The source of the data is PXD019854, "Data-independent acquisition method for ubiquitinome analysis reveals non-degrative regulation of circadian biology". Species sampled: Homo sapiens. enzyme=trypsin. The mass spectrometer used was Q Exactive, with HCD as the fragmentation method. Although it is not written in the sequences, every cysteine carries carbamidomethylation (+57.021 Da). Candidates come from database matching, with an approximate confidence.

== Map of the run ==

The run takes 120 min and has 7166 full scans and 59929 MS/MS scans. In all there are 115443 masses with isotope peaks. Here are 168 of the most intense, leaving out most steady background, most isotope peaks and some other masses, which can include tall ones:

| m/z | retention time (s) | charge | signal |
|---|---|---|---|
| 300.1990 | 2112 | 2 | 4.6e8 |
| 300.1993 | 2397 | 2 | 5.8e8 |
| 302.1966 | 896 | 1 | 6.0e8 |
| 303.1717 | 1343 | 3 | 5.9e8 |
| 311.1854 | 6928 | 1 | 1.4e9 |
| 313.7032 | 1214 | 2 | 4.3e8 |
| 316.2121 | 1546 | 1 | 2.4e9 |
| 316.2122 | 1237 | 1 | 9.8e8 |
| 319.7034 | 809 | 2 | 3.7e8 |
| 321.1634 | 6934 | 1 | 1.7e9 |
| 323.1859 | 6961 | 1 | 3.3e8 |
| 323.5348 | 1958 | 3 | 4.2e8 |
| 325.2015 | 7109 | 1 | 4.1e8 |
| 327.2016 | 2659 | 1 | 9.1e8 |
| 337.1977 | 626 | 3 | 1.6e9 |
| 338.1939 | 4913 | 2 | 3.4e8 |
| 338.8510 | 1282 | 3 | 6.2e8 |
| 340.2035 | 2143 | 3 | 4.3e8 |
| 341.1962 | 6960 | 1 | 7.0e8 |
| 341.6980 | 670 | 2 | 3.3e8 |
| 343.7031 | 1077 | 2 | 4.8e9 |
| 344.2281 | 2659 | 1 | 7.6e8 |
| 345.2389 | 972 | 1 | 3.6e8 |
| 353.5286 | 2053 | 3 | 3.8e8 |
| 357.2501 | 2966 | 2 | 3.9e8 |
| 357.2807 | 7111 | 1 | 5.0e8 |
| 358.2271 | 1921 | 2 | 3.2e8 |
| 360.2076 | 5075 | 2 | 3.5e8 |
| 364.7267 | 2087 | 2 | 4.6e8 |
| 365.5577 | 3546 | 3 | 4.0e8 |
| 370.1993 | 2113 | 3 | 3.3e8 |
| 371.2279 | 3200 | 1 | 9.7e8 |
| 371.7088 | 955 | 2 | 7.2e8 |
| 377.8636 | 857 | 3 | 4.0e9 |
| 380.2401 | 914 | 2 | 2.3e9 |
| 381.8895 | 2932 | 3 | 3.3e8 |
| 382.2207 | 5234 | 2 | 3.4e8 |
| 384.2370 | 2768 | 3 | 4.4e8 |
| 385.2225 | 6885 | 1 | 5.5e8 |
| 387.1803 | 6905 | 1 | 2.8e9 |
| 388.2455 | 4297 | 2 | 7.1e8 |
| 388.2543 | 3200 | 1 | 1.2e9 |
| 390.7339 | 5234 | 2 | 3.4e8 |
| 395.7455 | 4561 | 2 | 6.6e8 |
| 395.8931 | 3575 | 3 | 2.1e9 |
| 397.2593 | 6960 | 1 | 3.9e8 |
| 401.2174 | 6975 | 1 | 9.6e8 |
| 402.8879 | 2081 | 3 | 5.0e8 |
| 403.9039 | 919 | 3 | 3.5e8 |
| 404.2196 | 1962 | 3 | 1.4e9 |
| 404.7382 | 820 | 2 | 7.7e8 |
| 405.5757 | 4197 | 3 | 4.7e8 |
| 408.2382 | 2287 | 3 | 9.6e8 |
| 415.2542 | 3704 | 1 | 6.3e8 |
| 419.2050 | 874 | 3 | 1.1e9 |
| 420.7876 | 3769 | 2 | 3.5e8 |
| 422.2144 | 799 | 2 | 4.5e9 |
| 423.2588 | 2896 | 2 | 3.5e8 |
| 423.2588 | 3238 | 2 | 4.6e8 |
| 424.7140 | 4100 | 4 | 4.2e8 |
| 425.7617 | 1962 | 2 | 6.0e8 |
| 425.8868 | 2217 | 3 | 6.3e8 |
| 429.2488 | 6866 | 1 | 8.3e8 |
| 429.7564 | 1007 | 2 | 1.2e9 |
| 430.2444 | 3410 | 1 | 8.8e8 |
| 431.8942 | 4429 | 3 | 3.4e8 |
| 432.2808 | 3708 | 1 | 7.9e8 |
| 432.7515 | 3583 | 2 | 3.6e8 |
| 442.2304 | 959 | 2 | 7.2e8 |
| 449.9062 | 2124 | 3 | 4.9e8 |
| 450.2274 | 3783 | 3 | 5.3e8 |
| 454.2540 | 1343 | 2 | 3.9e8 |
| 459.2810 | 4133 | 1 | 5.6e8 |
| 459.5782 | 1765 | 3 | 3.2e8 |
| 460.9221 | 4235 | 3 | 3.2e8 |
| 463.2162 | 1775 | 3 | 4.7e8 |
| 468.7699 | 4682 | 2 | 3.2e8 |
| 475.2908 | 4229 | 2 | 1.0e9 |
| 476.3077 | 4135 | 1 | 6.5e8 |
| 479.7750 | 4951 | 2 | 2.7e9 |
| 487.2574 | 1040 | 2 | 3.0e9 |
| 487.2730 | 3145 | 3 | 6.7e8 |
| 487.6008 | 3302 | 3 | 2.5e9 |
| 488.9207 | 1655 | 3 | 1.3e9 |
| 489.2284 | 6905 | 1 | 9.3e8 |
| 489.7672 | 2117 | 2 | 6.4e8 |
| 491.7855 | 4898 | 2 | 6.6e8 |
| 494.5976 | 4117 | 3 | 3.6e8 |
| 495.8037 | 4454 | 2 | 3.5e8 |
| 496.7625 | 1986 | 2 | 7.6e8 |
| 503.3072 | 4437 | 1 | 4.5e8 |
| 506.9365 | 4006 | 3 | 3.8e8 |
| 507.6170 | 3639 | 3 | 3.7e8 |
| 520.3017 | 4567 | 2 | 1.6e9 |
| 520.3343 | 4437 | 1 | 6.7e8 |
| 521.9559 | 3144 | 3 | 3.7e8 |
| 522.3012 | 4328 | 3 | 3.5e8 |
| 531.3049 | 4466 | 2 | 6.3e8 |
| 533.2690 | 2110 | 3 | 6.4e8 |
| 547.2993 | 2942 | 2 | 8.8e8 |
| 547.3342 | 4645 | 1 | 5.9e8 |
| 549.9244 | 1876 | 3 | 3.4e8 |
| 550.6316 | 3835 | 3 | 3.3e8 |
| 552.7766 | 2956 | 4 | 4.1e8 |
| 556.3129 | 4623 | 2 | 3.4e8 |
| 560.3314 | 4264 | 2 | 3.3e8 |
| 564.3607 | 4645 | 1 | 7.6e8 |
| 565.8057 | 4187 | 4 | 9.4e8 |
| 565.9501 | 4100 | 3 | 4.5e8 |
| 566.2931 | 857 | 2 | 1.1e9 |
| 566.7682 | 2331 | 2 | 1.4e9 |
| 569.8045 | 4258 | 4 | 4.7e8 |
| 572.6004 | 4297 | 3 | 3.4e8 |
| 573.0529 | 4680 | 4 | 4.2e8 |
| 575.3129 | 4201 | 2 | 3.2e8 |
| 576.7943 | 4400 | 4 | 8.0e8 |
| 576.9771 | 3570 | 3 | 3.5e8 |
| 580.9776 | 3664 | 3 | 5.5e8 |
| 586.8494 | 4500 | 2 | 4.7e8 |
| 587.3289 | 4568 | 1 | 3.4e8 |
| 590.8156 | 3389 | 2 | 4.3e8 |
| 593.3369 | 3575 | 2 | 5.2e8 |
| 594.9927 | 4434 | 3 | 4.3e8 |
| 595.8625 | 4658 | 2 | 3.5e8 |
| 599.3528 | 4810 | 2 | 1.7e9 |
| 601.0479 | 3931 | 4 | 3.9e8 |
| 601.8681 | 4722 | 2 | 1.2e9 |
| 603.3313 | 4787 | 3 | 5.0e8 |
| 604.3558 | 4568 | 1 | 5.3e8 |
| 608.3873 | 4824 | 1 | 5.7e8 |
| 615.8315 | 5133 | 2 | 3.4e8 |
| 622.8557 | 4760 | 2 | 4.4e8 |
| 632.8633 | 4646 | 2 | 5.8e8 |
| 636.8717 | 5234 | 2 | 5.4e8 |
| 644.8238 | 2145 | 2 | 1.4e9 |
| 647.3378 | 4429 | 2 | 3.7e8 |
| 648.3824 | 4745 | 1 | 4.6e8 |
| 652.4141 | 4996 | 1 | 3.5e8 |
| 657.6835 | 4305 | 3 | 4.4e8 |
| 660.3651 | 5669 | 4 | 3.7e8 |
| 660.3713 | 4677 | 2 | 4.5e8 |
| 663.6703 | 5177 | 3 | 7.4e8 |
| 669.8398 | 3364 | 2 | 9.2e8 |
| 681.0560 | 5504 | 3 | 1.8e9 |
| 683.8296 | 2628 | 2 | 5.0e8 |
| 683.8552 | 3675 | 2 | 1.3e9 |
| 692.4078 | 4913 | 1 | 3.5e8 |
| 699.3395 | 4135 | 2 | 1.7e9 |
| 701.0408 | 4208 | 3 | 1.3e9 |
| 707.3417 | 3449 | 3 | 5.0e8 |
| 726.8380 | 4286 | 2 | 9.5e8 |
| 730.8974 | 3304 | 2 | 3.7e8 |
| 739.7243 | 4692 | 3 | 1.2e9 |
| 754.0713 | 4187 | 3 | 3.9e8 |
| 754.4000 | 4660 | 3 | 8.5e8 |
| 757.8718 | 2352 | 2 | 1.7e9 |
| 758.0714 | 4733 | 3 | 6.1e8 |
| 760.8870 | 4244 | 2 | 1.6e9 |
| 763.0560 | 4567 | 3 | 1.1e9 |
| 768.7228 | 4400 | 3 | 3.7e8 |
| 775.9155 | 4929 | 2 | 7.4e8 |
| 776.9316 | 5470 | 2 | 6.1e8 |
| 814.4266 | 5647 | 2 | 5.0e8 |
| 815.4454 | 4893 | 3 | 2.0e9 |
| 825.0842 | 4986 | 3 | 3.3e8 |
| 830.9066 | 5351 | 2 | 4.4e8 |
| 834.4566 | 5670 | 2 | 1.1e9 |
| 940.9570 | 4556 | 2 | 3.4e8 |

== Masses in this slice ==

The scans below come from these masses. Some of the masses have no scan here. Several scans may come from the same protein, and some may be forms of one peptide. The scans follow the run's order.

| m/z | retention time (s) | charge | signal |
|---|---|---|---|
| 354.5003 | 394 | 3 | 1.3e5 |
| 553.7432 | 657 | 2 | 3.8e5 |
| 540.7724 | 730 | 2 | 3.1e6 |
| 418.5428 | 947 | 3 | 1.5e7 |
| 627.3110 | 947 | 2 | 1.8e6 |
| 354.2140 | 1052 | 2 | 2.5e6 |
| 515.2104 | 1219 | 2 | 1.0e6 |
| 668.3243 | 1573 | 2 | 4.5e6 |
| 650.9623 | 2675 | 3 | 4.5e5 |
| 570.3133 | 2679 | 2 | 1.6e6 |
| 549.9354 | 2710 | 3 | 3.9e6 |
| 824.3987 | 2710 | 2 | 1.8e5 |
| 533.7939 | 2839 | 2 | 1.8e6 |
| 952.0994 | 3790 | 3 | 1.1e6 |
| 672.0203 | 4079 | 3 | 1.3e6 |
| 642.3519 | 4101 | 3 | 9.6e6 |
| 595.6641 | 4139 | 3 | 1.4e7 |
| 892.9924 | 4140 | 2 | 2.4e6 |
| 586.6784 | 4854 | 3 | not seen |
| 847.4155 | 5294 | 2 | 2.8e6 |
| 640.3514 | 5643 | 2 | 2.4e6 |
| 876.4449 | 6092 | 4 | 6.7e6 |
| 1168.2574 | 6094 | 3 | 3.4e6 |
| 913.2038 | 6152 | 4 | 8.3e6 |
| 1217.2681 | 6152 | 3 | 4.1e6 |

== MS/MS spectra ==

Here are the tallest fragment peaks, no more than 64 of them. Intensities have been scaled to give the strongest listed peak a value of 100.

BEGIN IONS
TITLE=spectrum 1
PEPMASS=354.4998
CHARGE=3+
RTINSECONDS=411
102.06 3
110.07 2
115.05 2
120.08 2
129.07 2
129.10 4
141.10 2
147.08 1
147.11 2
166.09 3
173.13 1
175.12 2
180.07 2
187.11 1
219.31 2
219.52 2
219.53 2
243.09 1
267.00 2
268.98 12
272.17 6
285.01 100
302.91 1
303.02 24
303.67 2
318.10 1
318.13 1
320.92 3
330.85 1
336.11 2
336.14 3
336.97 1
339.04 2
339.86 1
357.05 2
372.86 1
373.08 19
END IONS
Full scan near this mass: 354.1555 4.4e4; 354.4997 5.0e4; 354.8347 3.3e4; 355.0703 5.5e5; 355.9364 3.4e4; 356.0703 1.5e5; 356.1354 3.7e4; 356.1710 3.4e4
Match: unidentified

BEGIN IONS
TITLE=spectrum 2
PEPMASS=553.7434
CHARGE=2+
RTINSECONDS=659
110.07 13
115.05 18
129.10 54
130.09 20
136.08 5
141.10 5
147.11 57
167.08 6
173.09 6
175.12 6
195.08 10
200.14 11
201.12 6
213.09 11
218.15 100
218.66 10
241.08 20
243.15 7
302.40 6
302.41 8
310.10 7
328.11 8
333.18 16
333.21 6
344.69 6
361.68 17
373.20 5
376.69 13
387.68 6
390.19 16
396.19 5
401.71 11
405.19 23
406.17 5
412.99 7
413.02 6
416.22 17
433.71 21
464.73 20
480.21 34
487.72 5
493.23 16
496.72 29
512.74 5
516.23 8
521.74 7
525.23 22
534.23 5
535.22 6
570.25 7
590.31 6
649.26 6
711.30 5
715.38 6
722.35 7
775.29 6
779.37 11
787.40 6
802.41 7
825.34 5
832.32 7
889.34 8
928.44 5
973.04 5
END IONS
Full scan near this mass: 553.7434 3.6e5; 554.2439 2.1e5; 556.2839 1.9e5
Match: [-17.0265]-QESGK[+114.0429]M[+15.9949]DAK
ID confidence: confident, 99%
Annotated peaks:
y1: 147.11
y2: 218.15
y3: 333.18
y4: 480.21
y5: 722.35
y5++: 361.68
y6: 779.37
y6++: 390.19
y7++: 433.71
b2: 241.08
b3: 328.11
b7: 889.34
y1-H2O: 129.10
y1-NH3: 130.09
y2-H2O: 200.14
y2-NH3: 201.12
y4-CH4SO: 416.22
y6-CH4SO: 715.38
y7-CH4SO: 802.41
y7-CH4SO++: 401.71
b3-H2O: 310.10
b7-CH4SO: 825.34
a2: 213.09
parent-CH4SO++: 521.74
internal SGK[+114.0429]M[+15.9949]: 534.23

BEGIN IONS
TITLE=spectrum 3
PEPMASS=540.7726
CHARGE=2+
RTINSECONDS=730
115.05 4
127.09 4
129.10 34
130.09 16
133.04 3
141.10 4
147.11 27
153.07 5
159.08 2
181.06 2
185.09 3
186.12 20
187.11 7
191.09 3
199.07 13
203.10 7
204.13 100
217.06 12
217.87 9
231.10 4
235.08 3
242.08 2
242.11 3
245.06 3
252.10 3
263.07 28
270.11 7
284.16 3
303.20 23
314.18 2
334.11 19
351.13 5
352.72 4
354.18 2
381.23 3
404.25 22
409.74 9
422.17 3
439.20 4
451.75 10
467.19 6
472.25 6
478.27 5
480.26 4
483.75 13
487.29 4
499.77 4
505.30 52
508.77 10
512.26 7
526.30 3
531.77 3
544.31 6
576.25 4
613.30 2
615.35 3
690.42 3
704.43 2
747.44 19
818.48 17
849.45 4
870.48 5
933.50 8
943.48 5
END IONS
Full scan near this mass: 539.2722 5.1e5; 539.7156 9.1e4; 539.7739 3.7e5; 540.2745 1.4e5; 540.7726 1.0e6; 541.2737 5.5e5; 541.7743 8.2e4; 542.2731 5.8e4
Match: M[+15.9949]DAK[+114.0429]TTVGK
ID confidence: confident, 99%
Annotated peaks:
y1: 147.11
y2: 204.13
y3: 303.20
y4: 404.25
y5: 505.30
y6: 747.44
y7: 818.48
y7++: 409.74
y8: 933.50
b2: 263.07
b3: 334.11
b4: 576.25
y1-H2O: 129.10
y1-NH3: 130.09
y2-H2O: 186.12
y2-NH3: 187.11
y5-H2O: 487.29
b2-CH4SO: 199.07
b2-H2O: 245.06
b3-CH4SO: 270.11
b5-CH4SO: 613.30
a2: 235.08
parent-CH4SO++: 508.77
parent-H2O++: 531.77
internal TT-H2O: 185.09
internal TT: 203.10
internal AK[+114.0429]: 314.18
internal K[+114.0429]TTV: 544.31

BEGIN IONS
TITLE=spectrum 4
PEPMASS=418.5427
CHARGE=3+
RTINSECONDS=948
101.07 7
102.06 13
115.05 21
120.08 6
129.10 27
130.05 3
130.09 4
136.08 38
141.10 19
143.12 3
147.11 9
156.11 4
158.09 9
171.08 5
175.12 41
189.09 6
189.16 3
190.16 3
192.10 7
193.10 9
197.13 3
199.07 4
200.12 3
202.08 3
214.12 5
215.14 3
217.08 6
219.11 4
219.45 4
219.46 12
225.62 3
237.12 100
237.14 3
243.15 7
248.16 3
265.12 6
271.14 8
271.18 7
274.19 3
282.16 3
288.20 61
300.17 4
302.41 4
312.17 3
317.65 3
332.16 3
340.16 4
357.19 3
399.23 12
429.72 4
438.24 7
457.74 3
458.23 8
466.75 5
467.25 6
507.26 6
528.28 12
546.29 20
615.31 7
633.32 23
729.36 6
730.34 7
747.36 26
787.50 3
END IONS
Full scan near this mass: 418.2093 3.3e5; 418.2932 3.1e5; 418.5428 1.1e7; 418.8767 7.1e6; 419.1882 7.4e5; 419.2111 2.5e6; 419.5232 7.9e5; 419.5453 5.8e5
Match: TYK[+114.0429]NSEELR
ID confidence: confident, 99%
Annotated peaks:
y1: 175.12
y2: 288.20
y4: 546.29
y5: 633.32
y6: 747.36
b2: 265.12
b3: 507.26
y1-NH3: 158.09
y2-NH3: 271.18
y3-H2O: 399.23
y3-H2O++: 200.12
y4-H2O: 528.28
y5-H2O: 615.31
y6-H2O: 729.36
y6-NH3: 730.34
a2: 237.12
internal SE-CO: 189.09
internal SE-H2O: 199.07
internal NS: 202.08
internal SE: 217.08
internal K[+114.0429]N: 357.19
imm(E): 102.06
imm(Y): 136.08

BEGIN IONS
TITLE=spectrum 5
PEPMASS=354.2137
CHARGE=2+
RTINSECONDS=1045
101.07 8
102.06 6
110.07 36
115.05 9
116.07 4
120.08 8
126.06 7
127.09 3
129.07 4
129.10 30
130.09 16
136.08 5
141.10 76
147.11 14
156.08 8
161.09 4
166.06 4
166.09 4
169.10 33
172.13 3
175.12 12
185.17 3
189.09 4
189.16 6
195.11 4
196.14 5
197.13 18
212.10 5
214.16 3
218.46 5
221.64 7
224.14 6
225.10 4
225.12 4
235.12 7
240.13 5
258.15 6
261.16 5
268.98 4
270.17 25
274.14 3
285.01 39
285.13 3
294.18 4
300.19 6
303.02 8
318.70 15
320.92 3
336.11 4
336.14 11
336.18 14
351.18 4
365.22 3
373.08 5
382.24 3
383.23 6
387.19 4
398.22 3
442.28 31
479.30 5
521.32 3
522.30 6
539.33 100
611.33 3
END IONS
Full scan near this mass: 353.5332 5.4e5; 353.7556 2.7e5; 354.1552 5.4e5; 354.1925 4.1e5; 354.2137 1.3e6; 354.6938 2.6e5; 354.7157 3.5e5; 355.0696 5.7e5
Match: APPPVAR
ID confidence: possible, 50%
Annotated peaks:
y1: 175.12
y4: 442.28
y4++: 221.64
y5: 539.33
y5++: 270.17
y6++: 318.70
b2: 169.10
y5-NH3: 522.30
a2: 141.10
internal PP: 195.11
internal PV: 197.13
internal PPV: 294.18
internal PPVA: 365.22

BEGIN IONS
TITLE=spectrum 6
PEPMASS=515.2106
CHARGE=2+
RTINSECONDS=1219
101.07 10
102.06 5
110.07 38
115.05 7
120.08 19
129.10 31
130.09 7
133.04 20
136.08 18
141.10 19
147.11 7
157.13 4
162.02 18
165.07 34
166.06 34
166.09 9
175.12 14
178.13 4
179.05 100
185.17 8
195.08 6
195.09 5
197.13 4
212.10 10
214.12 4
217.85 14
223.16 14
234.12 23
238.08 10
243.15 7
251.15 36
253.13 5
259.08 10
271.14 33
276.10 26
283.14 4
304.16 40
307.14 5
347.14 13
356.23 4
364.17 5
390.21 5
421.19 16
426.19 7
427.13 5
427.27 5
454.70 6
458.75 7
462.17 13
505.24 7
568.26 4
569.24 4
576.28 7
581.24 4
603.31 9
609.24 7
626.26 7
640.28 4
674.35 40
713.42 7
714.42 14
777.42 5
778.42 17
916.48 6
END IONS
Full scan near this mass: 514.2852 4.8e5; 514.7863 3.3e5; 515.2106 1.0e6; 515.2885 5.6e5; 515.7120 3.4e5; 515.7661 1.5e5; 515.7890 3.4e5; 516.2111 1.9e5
Match: M[+15.9949]QADFK[+114.0429]C
ID confidence: confident, 99%
Annotated peaks:
y1: 179.05
y2: 421.19
y3: 568.26
b2: 276.10
b3: 347.14
b4: 462.17
b5: 609.24
b6++: 426.19
b2-CH4SO: 212.10
b2-NH3: 259.08
b3-CH4SO: 283.14
a5: 581.24
internal DFK[+114.0429]: 505.24
internal ADFK[+114.0429]: 576.28
imm(Q): 101.07
imm(F): 120.08
imm(C(cam)): 133.04

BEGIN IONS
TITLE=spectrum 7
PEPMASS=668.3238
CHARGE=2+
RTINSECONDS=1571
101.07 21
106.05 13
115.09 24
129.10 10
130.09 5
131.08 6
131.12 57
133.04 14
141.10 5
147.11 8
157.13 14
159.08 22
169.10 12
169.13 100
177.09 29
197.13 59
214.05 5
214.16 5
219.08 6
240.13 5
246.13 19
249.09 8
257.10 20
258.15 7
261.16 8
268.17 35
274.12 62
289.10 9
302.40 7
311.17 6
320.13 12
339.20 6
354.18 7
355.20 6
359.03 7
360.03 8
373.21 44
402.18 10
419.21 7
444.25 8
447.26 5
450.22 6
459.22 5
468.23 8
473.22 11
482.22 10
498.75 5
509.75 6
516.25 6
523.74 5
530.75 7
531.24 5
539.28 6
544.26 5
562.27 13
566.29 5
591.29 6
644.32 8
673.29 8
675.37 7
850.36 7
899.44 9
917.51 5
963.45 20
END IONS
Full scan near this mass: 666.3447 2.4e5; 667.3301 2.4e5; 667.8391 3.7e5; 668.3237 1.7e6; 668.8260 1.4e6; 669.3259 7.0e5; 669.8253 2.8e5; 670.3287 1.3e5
Match: LCQK[+114.0429]TM[+15.9949]APVAS
ID confidence: confident, 99%
Annotated peaks:
y1: 106.05
y2: 177.09
y4: 373.21
y5: 444.25
y6: 591.29
b2: 274.12
b3: 402.18
b4: 644.32
b7: 963.45
b7++: 482.22
b8++: 530.75
y2-H2O: 159.08
y3-H2O: 258.15
y4-H2O: 355.20
y8-NH3++: 459.22
b7-CH4SO: 899.44
b7-H2O++: 473.22
a2: 246.13
internal APV: 268.17
internal TM[+15.9949]A: 320.13
internal APVA: 339.20
internal CQK[+114.0429]: 531.24
internal K[+114.0429]TM[+15.9949]A: 562.27
imm(Q): 101.07
imm(C(cam)): 133.04

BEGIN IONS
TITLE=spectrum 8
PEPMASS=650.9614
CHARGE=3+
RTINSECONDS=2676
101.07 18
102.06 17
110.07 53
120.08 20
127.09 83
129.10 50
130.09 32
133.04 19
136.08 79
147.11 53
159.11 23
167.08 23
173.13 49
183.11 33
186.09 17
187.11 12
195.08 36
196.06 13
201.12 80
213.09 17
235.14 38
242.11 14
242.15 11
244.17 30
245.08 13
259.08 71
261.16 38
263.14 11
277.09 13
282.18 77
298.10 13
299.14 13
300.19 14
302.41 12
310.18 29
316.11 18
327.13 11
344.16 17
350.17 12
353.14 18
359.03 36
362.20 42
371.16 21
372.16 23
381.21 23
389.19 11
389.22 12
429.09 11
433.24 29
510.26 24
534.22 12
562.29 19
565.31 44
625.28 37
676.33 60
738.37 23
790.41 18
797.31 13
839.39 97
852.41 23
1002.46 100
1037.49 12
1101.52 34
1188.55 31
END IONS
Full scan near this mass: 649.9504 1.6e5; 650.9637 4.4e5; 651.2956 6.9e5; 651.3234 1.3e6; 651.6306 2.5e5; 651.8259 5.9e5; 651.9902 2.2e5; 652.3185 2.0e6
Match: EM[+15.9949]IQHCVNANIDEAYK
ID confidence: confident, 99%
Annotated peaks:
y1: 147.11
y2: 310.18
y3: 381.21
y4: 510.26
y5: 625.28
y6: 738.37
y7: 852.41
y9: 1037.49
b2: 277.09
y1-H2O: 129.10
y1-NH3: 130.09
b2-CH4SO: 213.09
b2-H2O: 259.08
b3-H2O: 372.16
b6-H2O: 797.31
a1: 102.06
internal DEA: 316.11
internal M[+15.9949]IQ: 389.19
imm(Q): 101.07
imm(H): 110.07
imm(C(cam)): 133.04
imm(Y): 136.08
Likely also present: ISVYYNEATGGK (2+), giving b2 201.12, y3 261.16, b3 300.19, y4 362.20, y5 433.24, y6 562.29, y7 676.33, y8 839.39, y9 1002.46, y10 1101.52, y11 1188.55

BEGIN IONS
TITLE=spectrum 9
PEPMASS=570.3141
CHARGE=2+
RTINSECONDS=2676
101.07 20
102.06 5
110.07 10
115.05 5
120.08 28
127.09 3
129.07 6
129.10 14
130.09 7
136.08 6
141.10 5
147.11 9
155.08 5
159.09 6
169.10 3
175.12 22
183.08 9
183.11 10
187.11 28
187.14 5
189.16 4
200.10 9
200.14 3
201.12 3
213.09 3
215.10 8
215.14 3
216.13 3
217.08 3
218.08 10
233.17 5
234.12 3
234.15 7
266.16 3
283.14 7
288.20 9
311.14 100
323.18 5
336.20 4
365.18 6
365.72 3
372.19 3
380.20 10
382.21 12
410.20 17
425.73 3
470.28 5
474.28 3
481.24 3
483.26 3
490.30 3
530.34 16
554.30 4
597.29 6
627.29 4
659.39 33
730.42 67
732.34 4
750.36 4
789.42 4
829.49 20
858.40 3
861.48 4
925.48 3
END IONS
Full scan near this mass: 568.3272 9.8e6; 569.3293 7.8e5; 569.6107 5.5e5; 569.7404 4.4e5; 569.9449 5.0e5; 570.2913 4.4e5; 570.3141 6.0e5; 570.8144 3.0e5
Match: [-17.0265]-QAQVAEK[+114.0429]LR
ID confidence: confident, 99%
Annotated peaks:
y1: 175.12
y2: 288.20
y3: 530.34
y4: 659.39
y5: 730.42
y5++: 365.72
y6: 829.49
b2: 183.08
b3: 311.14
b4: 410.20
b5: 481.24
y7-H2O++: 470.28
a2: 155.08
a3: 283.14
a4: 382.21
internal AQ: 200.10
internal EK[+114.0429]: 372.19
imm(Q): 101.07
imm(E): 102.06

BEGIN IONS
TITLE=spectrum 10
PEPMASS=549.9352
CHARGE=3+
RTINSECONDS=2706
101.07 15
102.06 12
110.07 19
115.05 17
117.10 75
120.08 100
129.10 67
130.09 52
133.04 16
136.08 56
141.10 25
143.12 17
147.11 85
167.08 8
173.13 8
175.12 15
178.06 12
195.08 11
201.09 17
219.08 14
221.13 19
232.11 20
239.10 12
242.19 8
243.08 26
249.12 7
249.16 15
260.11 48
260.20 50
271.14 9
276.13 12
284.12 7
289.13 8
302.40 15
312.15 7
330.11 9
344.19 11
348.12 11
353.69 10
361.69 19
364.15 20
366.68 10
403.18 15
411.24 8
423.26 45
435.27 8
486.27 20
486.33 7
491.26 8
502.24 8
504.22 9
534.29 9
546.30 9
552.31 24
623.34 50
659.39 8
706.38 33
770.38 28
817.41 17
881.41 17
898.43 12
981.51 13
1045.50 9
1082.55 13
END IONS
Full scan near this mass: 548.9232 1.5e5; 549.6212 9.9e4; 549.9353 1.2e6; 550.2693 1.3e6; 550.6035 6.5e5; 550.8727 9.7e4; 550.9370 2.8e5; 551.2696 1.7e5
Match: VCK[+114.0429]TFQM[+15.9949]AEYLK
ID confidence: confident, 99%
Annotated peaks:
y1: 147.11
y2: 260.20
y3: 423.26
y4: 552.31
y5: 623.34
y6: 770.38
y7: 898.43
y8: 1045.50
b2: 260.11
b3: 502.24
y1-H2O: 129.10
y1-NH3: 130.09
y2-H2O: 242.19
y4-H2O: 534.29
y6-CH4SO: 706.38
y7-NH3: 881.41
y8-CH4SO: 981.51
y9-CH4SO: 1082.55
b5-H2O++: 366.68
b7-H2O++: 504.22
a2: 232.11
internal AE: 201.09
internal M[+15.9949]A: 219.08
internal TF-CO: 221.13
internal TF: 249.12
internal FQ: 276.13
internal M[+15.9949]AE-H2O: 330.11
internal K[+114.0429]T: 344.19
internal M[+15.9949]AE: 348.12
internal AEY: 364.15
internal CK[+114.0429]: 403.18
internal K[+114.0429]TF: 491.26
imm(Q): 101.07
imm(E): 102.06
imm(F): 120.08
imm(C(cam)): 133.04
imm(Y): 136.08

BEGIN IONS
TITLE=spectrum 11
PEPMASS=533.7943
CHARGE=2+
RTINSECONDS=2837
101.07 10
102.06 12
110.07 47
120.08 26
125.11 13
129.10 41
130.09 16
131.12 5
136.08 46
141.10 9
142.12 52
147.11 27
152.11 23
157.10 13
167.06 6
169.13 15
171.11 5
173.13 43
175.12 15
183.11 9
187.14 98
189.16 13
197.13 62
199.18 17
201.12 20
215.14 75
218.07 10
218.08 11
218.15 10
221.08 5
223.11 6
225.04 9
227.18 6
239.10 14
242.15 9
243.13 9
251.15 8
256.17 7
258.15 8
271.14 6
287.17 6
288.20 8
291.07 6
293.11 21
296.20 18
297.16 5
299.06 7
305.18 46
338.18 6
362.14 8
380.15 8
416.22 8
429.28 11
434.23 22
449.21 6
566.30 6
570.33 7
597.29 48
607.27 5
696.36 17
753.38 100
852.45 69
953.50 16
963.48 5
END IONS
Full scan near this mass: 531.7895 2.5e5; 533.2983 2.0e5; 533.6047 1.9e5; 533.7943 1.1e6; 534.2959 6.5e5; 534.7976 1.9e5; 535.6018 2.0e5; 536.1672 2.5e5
Match: LTVGVYESAK
ID confidence: confident, 99%
Annotated peaks:
y1: 147.11
y2: 218.15
y3: 305.18
y4: 434.23
y5: 597.29
y6: 696.36
y7: 753.38
y8: 852.45
y9: 953.50
b2: 215.14
y1-H2O: 129.10
y1-NH3: 130.09
y2-NH3: 201.12
y3-H2O: 287.17
y4-H2O: 416.22
b2-H2O: 197.13
b3-H2O: 296.20
a2: 187.14
internal VG: 157.10
internal VGV: 256.17
internal TVG: 258.15
internal YE: 293.11
internal YES-H2O: 362.14
internal YES: 380.15
internal GVYE: 449.21
imm(E): 102.06
imm(Y): 136.08

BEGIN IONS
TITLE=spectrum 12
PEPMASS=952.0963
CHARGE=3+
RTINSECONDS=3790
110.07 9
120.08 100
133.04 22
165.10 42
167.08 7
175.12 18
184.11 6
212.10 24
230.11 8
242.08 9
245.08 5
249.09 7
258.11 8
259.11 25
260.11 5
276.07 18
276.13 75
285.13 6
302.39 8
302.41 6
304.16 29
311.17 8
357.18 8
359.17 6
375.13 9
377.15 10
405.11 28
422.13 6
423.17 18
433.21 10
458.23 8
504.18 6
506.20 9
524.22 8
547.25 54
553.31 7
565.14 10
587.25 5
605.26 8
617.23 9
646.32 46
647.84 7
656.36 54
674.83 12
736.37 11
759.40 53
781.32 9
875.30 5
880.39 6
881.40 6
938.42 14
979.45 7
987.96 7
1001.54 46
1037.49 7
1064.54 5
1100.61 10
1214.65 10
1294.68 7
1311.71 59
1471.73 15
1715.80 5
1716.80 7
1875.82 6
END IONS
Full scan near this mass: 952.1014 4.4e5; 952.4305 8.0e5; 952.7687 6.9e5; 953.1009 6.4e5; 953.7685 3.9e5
Match: FQM[+15.9949]TQEVVCDECPNVK[+114.0429]LVNEER
ID confidence: confident, 99%
Annotated peaks:
y1: 175.12
y2: 304.16
y3: 433.21
y4: 547.25
y5: 646.32
y6: 759.40
y7: 1001.54
y8: 1100.61
y9: 1214.65
y10: 1311.71
y10++: 656.36
y11: 1471.73
y11++: 736.37
y13: 1715.80
y14: 1875.82
y14++: 938.42
y15++: 987.96
y16++: 1037.49
b2: 276.13
b3: 423.17
b4: 524.22
b6: 781.32
b7: 880.39
b8: 979.45
y10-NH3: 1294.68
y10-NH3++: 647.84
b2-NH3: 259.11
b3-CH4SO: 359.17
internal PN-CO: 184.11
internal PN: 212.10
internal TQ: 230.11
internal DE: 245.08
internal M[+15.9949]T: 249.09
internal QE: 258.11
internal VC: 260.11
internal CD: 276.07
internal PNV: 311.17
internal QEV: 357.18
internal VCD: 375.13
internal QM[+15.9949]T: 377.15
internal CDE: 405.11
internal TQEV: 458.23
internal VCDE: 504.18
internal PNVK[+114.0429]: 553.31
internal CDEC: 565.14
imm(F): 120.08
imm(C(cam)): 133.04
b7 isotope: 881.40
y13 isotope: 1716.80

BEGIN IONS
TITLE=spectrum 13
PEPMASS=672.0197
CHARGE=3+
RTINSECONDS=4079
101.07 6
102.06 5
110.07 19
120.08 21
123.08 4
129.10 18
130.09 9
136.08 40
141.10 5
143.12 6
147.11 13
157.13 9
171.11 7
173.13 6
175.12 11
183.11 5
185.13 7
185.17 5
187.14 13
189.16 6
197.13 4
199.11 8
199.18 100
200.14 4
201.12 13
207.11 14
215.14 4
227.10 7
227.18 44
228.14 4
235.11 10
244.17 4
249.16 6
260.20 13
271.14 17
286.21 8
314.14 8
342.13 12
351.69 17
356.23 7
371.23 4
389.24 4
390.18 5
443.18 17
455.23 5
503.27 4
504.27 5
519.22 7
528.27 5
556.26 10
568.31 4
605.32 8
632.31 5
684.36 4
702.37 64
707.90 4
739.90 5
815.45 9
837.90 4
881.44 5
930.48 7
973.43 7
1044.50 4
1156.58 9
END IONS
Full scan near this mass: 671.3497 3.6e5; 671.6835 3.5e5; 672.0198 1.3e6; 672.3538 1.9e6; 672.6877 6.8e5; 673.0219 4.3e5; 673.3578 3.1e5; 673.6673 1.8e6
Match: IIIK[+114.0429]M[+15.9949]EPEDIPTDELK
ID confidence: confident, 99%
Annotated peaks:
y1: 147.11
y2: 260.20
y3: 389.24
y4: 504.27
y5: 605.32
y6: 702.37
y6++: 351.69
y7: 815.45
y8: 930.48
y10: 1156.58
y13++: 837.90
b2: 227.18
y1-H2O: 129.10
y1-NH3: 130.09
y3-H2O: 371.23
y6-H2O: 684.36
a2: 199.18
internal PT-CO: 171.11
internal PT: 199.11
internal EP: 227.10
internal PTD: 314.14
internal PED: 342.13
internal IK[+114.0429]: 356.23
internal K[+114.0429]M[+15.9949]: 390.18
internal PTDE: 443.18
internal IK[+114.0429]M[+15.9949]: 503.27
internal K[+114.0429]M[+15.9949]E: 519.22
internal PTDEL: 556.26
internal IK[+114.0429]M[+15.9949]E: 632.31
imm(E): 102.06

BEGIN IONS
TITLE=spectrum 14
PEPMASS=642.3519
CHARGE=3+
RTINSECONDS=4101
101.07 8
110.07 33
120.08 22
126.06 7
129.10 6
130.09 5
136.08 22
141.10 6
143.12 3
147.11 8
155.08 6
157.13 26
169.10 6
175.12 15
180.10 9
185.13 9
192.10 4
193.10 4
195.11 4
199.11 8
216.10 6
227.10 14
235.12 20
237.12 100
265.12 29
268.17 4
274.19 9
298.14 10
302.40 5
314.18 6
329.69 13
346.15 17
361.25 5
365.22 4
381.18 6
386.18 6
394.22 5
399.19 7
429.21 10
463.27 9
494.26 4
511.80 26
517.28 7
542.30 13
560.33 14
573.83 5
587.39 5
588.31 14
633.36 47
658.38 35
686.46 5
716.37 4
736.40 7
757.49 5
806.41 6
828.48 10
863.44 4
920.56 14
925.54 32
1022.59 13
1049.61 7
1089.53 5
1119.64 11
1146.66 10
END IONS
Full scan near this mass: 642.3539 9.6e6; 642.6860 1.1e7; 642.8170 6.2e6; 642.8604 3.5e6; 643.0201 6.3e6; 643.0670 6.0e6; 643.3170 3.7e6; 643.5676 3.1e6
Match: TYLDK[+114.0429]APPPGLPAETIK
ID confidence: confident, 99%
Annotated peaks:
y1: 147.11
y3: 361.25
y6: 658.38
y6++: 329.69
y8: 828.48
y9: 925.54
y9++: 463.27
y10: 1022.59
y10++: 511.80
y11: 1119.64
y11++: 560.33
b2: 265.12
b6: 806.41
y1-H2O: 129.10
y1-NH3: 130.09
a2: 237.12
internal AP-CO: 141.10
internal PG: 155.08
internal AP: 169.10
internal PP: 195.11
internal PGL: 268.17
internal PAE: 298.14
internal K[+114.0429]A: 314.18
internal PPGL: 365.22
internal PAET: 399.19
internal DK[+114.0429]A: 429.21
internal LDK[+114.0429]A: 542.30
imm(Y): 136.08
Likely also present: HPEYAVSVLLR (2+), giving y1 175.12, b2 235.12, y5 587.39, y6 686.46, y7 757.49, y8 920.56, y9 1049.61, y10 1146.66

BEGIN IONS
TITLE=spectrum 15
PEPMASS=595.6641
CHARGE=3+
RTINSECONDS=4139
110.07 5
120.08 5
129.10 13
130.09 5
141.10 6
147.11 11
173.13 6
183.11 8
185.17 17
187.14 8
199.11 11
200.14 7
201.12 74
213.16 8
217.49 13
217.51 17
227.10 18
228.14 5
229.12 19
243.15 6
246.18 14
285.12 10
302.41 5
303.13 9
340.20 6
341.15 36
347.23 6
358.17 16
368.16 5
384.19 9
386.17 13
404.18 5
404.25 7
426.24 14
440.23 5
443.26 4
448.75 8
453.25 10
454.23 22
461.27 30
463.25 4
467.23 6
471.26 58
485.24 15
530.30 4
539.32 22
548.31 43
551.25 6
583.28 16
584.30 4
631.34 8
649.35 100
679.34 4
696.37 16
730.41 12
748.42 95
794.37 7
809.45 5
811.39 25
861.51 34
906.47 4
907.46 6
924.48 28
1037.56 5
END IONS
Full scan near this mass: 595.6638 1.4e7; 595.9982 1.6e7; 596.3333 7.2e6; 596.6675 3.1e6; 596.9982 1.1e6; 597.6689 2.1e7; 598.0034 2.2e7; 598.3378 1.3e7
Match: DLK[+114.0429]PENILVTSGGTVK
ID confidence: confident, 99%
Annotated peaks:
y1: 147.11
y2: 246.18
y3: 347.23
y4: 404.25
y5: 461.27
y6: 548.31
y7: 649.35
y8: 748.42
y9: 861.51
b2: 229.12
b3: 471.26
b6: 811.39
b7: 924.48
b8: 1037.56
y1-H2O: 129.10
y1-NH3: 130.09
y6-H2O: 530.30
y7-H2O: 631.34
y8-H2O: 730.41
b3-H2O: 453.25
b3-NH3: 454.23
b5-H2O: 679.34
b6-NH3: 794.37
b7-H2O: 906.47
b7-NH3: 907.46
a2: 201.12
a3: 443.26
internal LV-CO: 185.17
internal PE-CO: 199.11
internal NI-CO: 200.14
internal LV: 213.16
internal PE: 227.10
internal NI: 228.14
internal TSGG: 303.13
internal K[+114.0429]P: 340.20
internal PEN: 341.15
internal K[+114.0429]PEN: 583.28

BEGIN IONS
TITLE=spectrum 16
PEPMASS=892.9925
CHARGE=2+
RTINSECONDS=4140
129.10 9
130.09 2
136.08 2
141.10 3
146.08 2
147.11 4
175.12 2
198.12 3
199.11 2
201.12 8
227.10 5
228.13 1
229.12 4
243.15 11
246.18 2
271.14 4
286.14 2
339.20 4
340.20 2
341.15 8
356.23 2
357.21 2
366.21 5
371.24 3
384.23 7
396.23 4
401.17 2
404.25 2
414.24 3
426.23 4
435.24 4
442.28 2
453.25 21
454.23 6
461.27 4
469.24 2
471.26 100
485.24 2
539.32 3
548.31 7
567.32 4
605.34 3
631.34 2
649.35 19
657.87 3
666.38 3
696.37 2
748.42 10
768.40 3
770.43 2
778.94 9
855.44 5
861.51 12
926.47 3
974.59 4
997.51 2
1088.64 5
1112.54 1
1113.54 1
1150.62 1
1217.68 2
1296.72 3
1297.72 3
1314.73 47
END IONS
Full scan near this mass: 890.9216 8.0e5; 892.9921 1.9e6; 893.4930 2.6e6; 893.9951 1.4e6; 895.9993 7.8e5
Same neutral mass as scan 15, in a different charge state and at about the same time. Shared peaks include that scan's y1, y2, y4, y5, y6, y7, y8 and y9.
Match: DLK[+114.0429]PENILVTSGGTVK
ID confidence: confident, 99%
Annotated peaks:
y1: 147.11
y2: 246.18
y4: 404.25
y5: 461.27
y6: 548.31
y7: 649.35
y8: 748.42
y9: 861.51
y10: 974.59
y11: 1088.64
y12: 1217.68
y13: 1314.73
y13++: 657.87
y14++: 778.94
b2: 229.12
b3: 471.26
y1-H2O: 129.10
y1-NH3: 130.09
y7-H2O: 631.34
y13-H2O: 1296.72
y14-NH3++: 770.43
b3-H2O: 453.25
b3-NH3: 454.23
a2: 201.12
internal PE-CO: 199.11
internal PE: 227.10
internal NI: 228.13
internal K[+114.0429]P: 340.20
internal PEN: 341.15
internal LK[+114.0429]: 356.23
internal K[+114.0429]PE: 469.24
internal PENIL: 567.32
internal PENILV: 666.38
y13-H2O isotope: 1297.72

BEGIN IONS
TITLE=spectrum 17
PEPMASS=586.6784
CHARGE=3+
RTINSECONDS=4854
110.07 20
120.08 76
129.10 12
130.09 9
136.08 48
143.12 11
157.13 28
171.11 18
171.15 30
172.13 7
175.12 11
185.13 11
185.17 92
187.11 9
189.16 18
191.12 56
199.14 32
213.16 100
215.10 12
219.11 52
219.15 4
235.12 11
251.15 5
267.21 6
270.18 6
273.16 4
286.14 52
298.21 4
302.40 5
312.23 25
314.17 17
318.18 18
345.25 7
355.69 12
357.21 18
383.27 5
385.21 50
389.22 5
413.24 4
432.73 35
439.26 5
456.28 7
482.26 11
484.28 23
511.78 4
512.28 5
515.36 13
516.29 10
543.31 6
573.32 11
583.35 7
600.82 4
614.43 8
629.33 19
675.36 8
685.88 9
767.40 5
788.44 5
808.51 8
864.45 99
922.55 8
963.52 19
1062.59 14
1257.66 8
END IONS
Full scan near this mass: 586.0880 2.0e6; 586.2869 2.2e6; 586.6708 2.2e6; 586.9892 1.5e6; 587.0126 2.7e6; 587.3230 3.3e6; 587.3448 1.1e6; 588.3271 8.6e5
Match: VLVVADVVVPGHGPPFR
ID confidence: probable, 90%
Annotated peaks:
y1: 175.12
y4: 516.29
y5: 573.32
y6++: 355.69
y7: 767.40
y8: 864.45
y8++: 432.73
y9: 963.52
y9++: 482.26
y10: 1062.59
b2: 213.16
b3: 312.23
a2: 185.17
internal VA-CO: 143.12
internal VA: 171.11
internal VV-CO: 171.15
internal DV-CO: 187.11
internal VV: 199.14
internal DV: 215.10
internal VVA: 270.18
internal VAD: 286.14
internal VVV: 298.21
internal DVV: 314.17
internal LVVA: 383.27
internal VVAD: 385.21
internal DVVV: 413.24
imm(H): 110.07
imm(F): 120.08

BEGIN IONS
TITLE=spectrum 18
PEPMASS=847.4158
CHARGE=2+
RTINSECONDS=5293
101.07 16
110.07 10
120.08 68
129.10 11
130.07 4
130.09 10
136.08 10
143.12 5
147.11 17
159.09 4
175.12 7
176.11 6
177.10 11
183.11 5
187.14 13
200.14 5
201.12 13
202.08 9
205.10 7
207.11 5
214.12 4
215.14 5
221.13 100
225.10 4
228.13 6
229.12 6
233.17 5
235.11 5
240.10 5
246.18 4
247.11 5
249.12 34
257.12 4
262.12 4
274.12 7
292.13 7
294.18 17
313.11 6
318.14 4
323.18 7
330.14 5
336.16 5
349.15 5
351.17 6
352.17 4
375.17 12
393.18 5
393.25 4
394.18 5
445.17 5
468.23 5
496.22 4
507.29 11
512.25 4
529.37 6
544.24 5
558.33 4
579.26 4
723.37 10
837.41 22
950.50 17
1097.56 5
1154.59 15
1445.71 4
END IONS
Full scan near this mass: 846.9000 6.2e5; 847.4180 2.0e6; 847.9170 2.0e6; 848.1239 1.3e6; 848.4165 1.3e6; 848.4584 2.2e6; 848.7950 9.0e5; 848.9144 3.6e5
Match: TFSGFGFINSENVFK
ID confidence: confident, 99%
Annotated peaks:
y1: 147.11
y2: 294.18
y3: 393.25
y4: 507.29
y6: 723.37
y7: 837.41
y8: 950.50
y9: 1097.56
y10: 1154.59
y13: 1445.71
b2: 249.12
b3: 336.16
b4: 393.18
y1-H2O: 129.10
y1-NH3: 130.09
b3-H2O: 318.14
b4-H2O: 375.17
b6-H2O: 579.26
a2: 221.13
internal GF-CO: 177.10
internal IN-CO: 200.14
internal NS: 202.08
internal GF: 205.10
internal FS-CO: 207.11
internal NV: 214.12
internal IN: 228.13
internal FS: 235.11
internal GFG: 262.12
internal FSG-H2O: 274.12
internal FSG: 292.13
internal SGFG: 349.15
internal FGF: 352.17
internal NSEN: 445.17
imm(F): 120.08

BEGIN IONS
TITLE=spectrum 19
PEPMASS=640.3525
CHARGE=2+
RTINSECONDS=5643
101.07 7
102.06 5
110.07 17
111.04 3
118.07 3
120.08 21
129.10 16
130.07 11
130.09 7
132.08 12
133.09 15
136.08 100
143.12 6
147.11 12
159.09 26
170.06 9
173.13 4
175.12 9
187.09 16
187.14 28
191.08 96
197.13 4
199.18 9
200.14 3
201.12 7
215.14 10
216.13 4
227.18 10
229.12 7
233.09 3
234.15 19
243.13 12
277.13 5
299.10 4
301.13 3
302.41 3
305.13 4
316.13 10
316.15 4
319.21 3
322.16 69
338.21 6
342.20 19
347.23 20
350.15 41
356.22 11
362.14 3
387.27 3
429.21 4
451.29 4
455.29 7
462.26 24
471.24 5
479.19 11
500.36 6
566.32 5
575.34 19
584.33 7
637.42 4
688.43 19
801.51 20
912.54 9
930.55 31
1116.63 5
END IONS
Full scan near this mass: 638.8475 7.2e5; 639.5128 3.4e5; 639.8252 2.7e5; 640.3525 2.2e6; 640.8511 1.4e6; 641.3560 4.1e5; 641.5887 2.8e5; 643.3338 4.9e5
Match: YWELLIDLSK
ID confidence: confident, 99%
Annotated peaks:
y1: 147.11
y2: 234.15
y3: 347.23
y4: 462.26
y5: 575.34
y6: 688.43
y7: 801.51
y8: 930.55
y9: 1116.63
b2: 350.15
b3: 479.19
y1-H2O: 129.10
y1-NH3: 130.09
y2-H2O: 216.13
y8-H2O: 912.54
a2: 322.16
internal LS-CO: 173.13
internal LL-CO: 199.18
internal LS: 201.12
internal EL-CO: 215.14
internal LL: 227.18
internal ID: 229.12
internal EL: 243.13
internal WE: 316.13
internal DLS: 316.15
internal ELL-H2O: 338.21
internal LID: 342.20
internal ELL: 356.22
internal LLID: 455.29
imm(E): 102.06
imm(Y): 136.08
imm(W): 159.09

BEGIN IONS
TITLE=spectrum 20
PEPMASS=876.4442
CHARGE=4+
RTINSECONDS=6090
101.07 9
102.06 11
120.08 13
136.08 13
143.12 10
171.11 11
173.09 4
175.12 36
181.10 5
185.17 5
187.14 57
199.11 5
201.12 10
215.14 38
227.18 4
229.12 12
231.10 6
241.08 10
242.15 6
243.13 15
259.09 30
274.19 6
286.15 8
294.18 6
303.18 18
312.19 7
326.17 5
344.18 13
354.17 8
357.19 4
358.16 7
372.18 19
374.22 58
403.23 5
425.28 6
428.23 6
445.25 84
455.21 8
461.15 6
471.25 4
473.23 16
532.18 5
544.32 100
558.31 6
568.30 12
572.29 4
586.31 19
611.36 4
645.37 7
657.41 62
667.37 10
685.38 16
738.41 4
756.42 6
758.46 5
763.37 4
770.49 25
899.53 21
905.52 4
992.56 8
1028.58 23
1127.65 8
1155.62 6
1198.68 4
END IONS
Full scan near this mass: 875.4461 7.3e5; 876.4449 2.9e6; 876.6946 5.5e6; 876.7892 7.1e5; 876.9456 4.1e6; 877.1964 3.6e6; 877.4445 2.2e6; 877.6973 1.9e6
Match: TLEELVACDNAAQK[+114.0429]M[+15.9949]QTVTAAVEELLVAAQR
ID confidence: confident, 99%
Annotated peaks:
y1: 175.12
y2: 303.18
y3: 374.22
y4: 445.25
y5: 544.32
y6: 657.41
y7: 770.49
y8: 899.53
y9: 1028.58
y10: 1127.65
y11: 1198.68
b2: 215.14
b3: 344.18
b4: 473.23
b5: 586.31
b6: 685.38
b7: 756.42
y2-NH3: 286.15
y3-NH3: 357.19
y4-NH3: 428.23
b3-H2O: 326.17
b4-H2O: 455.21
b5-H2O: 568.30
b6-H2O: 667.37
b7-H2O: 738.41
a2: 187.14
a5: 558.31
internal VA-CO: 143.12
internal VA: 171.11
internal TA: 173.09
internal TV: 201.12
internal LL: 227.18
internal VE: 229.12
internal EE-CO: 231.10
internal EE-H2O: 241.08
internal AAV: 242.15
internal LE: 243.13
internal EE: 259.09
internal LEE-H2O: 354.17
internal VEE: 358.16
internal LEE: 372.18
internal ACDN: 461.15
internal EELV: 471.25
imm(Q): 101.07
imm(E): 102.06

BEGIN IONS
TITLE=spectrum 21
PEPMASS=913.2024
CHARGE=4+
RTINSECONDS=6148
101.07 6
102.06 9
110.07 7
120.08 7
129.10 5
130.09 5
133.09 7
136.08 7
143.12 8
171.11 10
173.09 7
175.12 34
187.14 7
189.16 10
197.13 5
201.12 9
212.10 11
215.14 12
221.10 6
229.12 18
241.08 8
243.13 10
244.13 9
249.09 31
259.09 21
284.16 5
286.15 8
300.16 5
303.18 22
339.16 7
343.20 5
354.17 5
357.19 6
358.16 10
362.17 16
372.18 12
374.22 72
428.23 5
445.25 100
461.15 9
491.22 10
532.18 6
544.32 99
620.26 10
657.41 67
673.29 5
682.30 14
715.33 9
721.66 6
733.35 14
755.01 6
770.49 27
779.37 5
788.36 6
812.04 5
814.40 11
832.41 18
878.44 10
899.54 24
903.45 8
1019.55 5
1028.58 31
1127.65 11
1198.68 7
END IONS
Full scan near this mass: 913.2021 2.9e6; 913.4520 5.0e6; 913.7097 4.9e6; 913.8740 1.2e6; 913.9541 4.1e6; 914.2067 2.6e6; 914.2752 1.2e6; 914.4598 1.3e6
Relative to scan 20, this peptide measures about 147.03 Da heavier. The peaks in common include scan 20's y4, y5, y6, y7, y8, y9, y10 and y11. Shifted by that mass: that scan's b2 to 362.17 (b3 here), b3 to 491.22 (b4 here), b4 to 620.26 (b5 here), b5 to 733.35 (b6 here), b6 to 832.41 (b7 here).
Match: M[+15.9949]TLEELVACDNAAQK[+114.0429]M[+15.9949]QTVTAAVEELLVAAQR
ID confidence: confident, 99%
Annotated peaks:
y1: 175.12
y2: 303.18
y3: 374.22
y4: 445.25
y5: 544.32
y6: 657.41
y7: 770.49
y8: 899.54
y9: 1028.58
y10: 1127.65
y11: 1198.68
b2: 249.09
b3: 362.17
b4: 491.22
b5: 620.26
b6: 733.35
b7: 832.41
b8: 903.45
y2-NH3: 286.15
y3-NH3: 357.19
y4-NH3: 428.23
b6-H2O: 715.33
b7-H2O: 814.40
a2: 221.10
internal VA-CO: 143.12
internal VA: 171.11
internal TA: 173.09
internal TL-CO: 187.14
internal TL-H2O: 197.13
internal TV: 201.12
internal TL: 215.14
internal VE: 229.12
internal EE-H2O: 241.08
internal LE: 243.13
internal TAA: 244.13
internal EE: 259.09
internal AVE: 300.16
internal VTAA: 343.20
internal LEE-H2O: 354.17
internal VEE: 358.16
internal LEE: 372.18
internal ACDN: 461.15
imm(Q): 101.07
imm(E): 102.06

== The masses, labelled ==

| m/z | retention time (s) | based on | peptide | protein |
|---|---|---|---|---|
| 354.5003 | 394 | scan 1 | unassigned | - |
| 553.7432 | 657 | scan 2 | [-17.0265]-QESGK[+114.0429]M[+15.9949]DAK | FNBP1L |
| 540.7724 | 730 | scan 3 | M[+15.9949]DAK[+114.0429]TTVGK | FNBP1L |
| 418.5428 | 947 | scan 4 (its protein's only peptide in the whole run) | TYK[+114.0429]NSEELR | PSMF1 (rests on one peptide) |
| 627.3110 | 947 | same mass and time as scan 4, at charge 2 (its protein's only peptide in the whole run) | TYK[+114.0429]NSEELR | PSMF1 (rests on one peptide) |
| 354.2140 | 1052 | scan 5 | APPPVAR (uncertain) | NHSL3, if the peptide is right |
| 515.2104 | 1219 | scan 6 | M[+15.9949]QADFK[+114.0429]C | CD63 |
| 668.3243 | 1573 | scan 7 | LCQK[+114.0429]TM[+15.9949]APVAS | RFC2 |
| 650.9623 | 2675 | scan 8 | EM[+15.9949]IQHCVNANIDEAYK | RFC2 |
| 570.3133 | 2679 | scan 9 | [-17.0265]-QAQVAEK[+114.0429]LR | ARFGAP2 |
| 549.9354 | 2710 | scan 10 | VCK[+114.0429]TFQM[+15.9949]AEYLK | RFC2 |
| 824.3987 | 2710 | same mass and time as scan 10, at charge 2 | VCK[+114.0429]TFQM[+15.9949]AEYLK | RFC2 |
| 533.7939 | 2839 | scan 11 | LTVGVYESAK | GADD45B |
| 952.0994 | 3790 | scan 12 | FQM[+15.9949]TQEVVCDECPNVK[+114.0429]LVNEER | DNAJB11 |
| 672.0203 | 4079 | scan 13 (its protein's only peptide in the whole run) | IIIK[+114.0429]M[+15.9949]EPEDIPTDELK | ZBTB1 (rests on one peptide) |
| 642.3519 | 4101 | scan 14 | TYLDK[+114.0429]APPPGLPAETIK | CDK4 |
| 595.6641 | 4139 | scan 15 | DLK[+114.0429]PENILVTSGGTVK | CDK4 |
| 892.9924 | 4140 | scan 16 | DLK[+114.0429]PENILVTSGGTVK | CDK4 |
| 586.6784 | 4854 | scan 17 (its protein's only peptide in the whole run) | VLVVADVVVPGHGPPFR | MBLAC1 (rests on one peptide) |
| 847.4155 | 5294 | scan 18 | TFSGFGFINSENVFK | RFC2 |
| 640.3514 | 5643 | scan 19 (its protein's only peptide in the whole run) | YWELLIDLSK | ANAPC1 (rests on one peptide) |
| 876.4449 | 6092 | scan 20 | TLEELVACDNAAQK[+114.0429]M[+15.9949]QTVTAAVEELLVAAQR | GADD45B |
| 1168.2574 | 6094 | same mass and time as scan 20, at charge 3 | TLEELVACDNAAQK[+114.0429]M[+15.9949]QTVTAAVEELLVAAQR | GADD45B |
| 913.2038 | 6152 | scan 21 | M[+15.9949]TLEELVACDNAAQK[+114.0429]M[+15.9949]QTVTAAVEELLVAAQR | GADD45B |
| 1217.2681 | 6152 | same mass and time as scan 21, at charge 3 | M[+15.9949]TLEELVACDNAAQK[+114.0429]M[+15.9949]QTVTAAVEELLVAAQR | GADD45B |

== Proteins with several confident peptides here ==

- Scans 2 and 3: 2 peptides of Formin-binding protein 1-like (FNBP1L, Q5T0N5). These scans cover residues 304-317 of its 605 residues.
- Scans 7, 8, 10 and 18: 4 peptides of Replication factor C subunit 2 (RFC2, P35250). These scans cover residues 239-253, 265-280, 302-313 and 344-354 of its 354 residues.
- Scans 11, 20 and 21: 3 peptides of Growth arrest and DNA damage-inducible protein GADD45 beta (GADD45B, O75293). These scans cover residues 1-32 and 36-45 of its 160 residues.
- Scans 14, 15 and 16: 2 peptides of Cyclin-dependent kinase 4 (CDK4, P11802). These scans cover residues 102-118 and 140-155 of its 303 residues.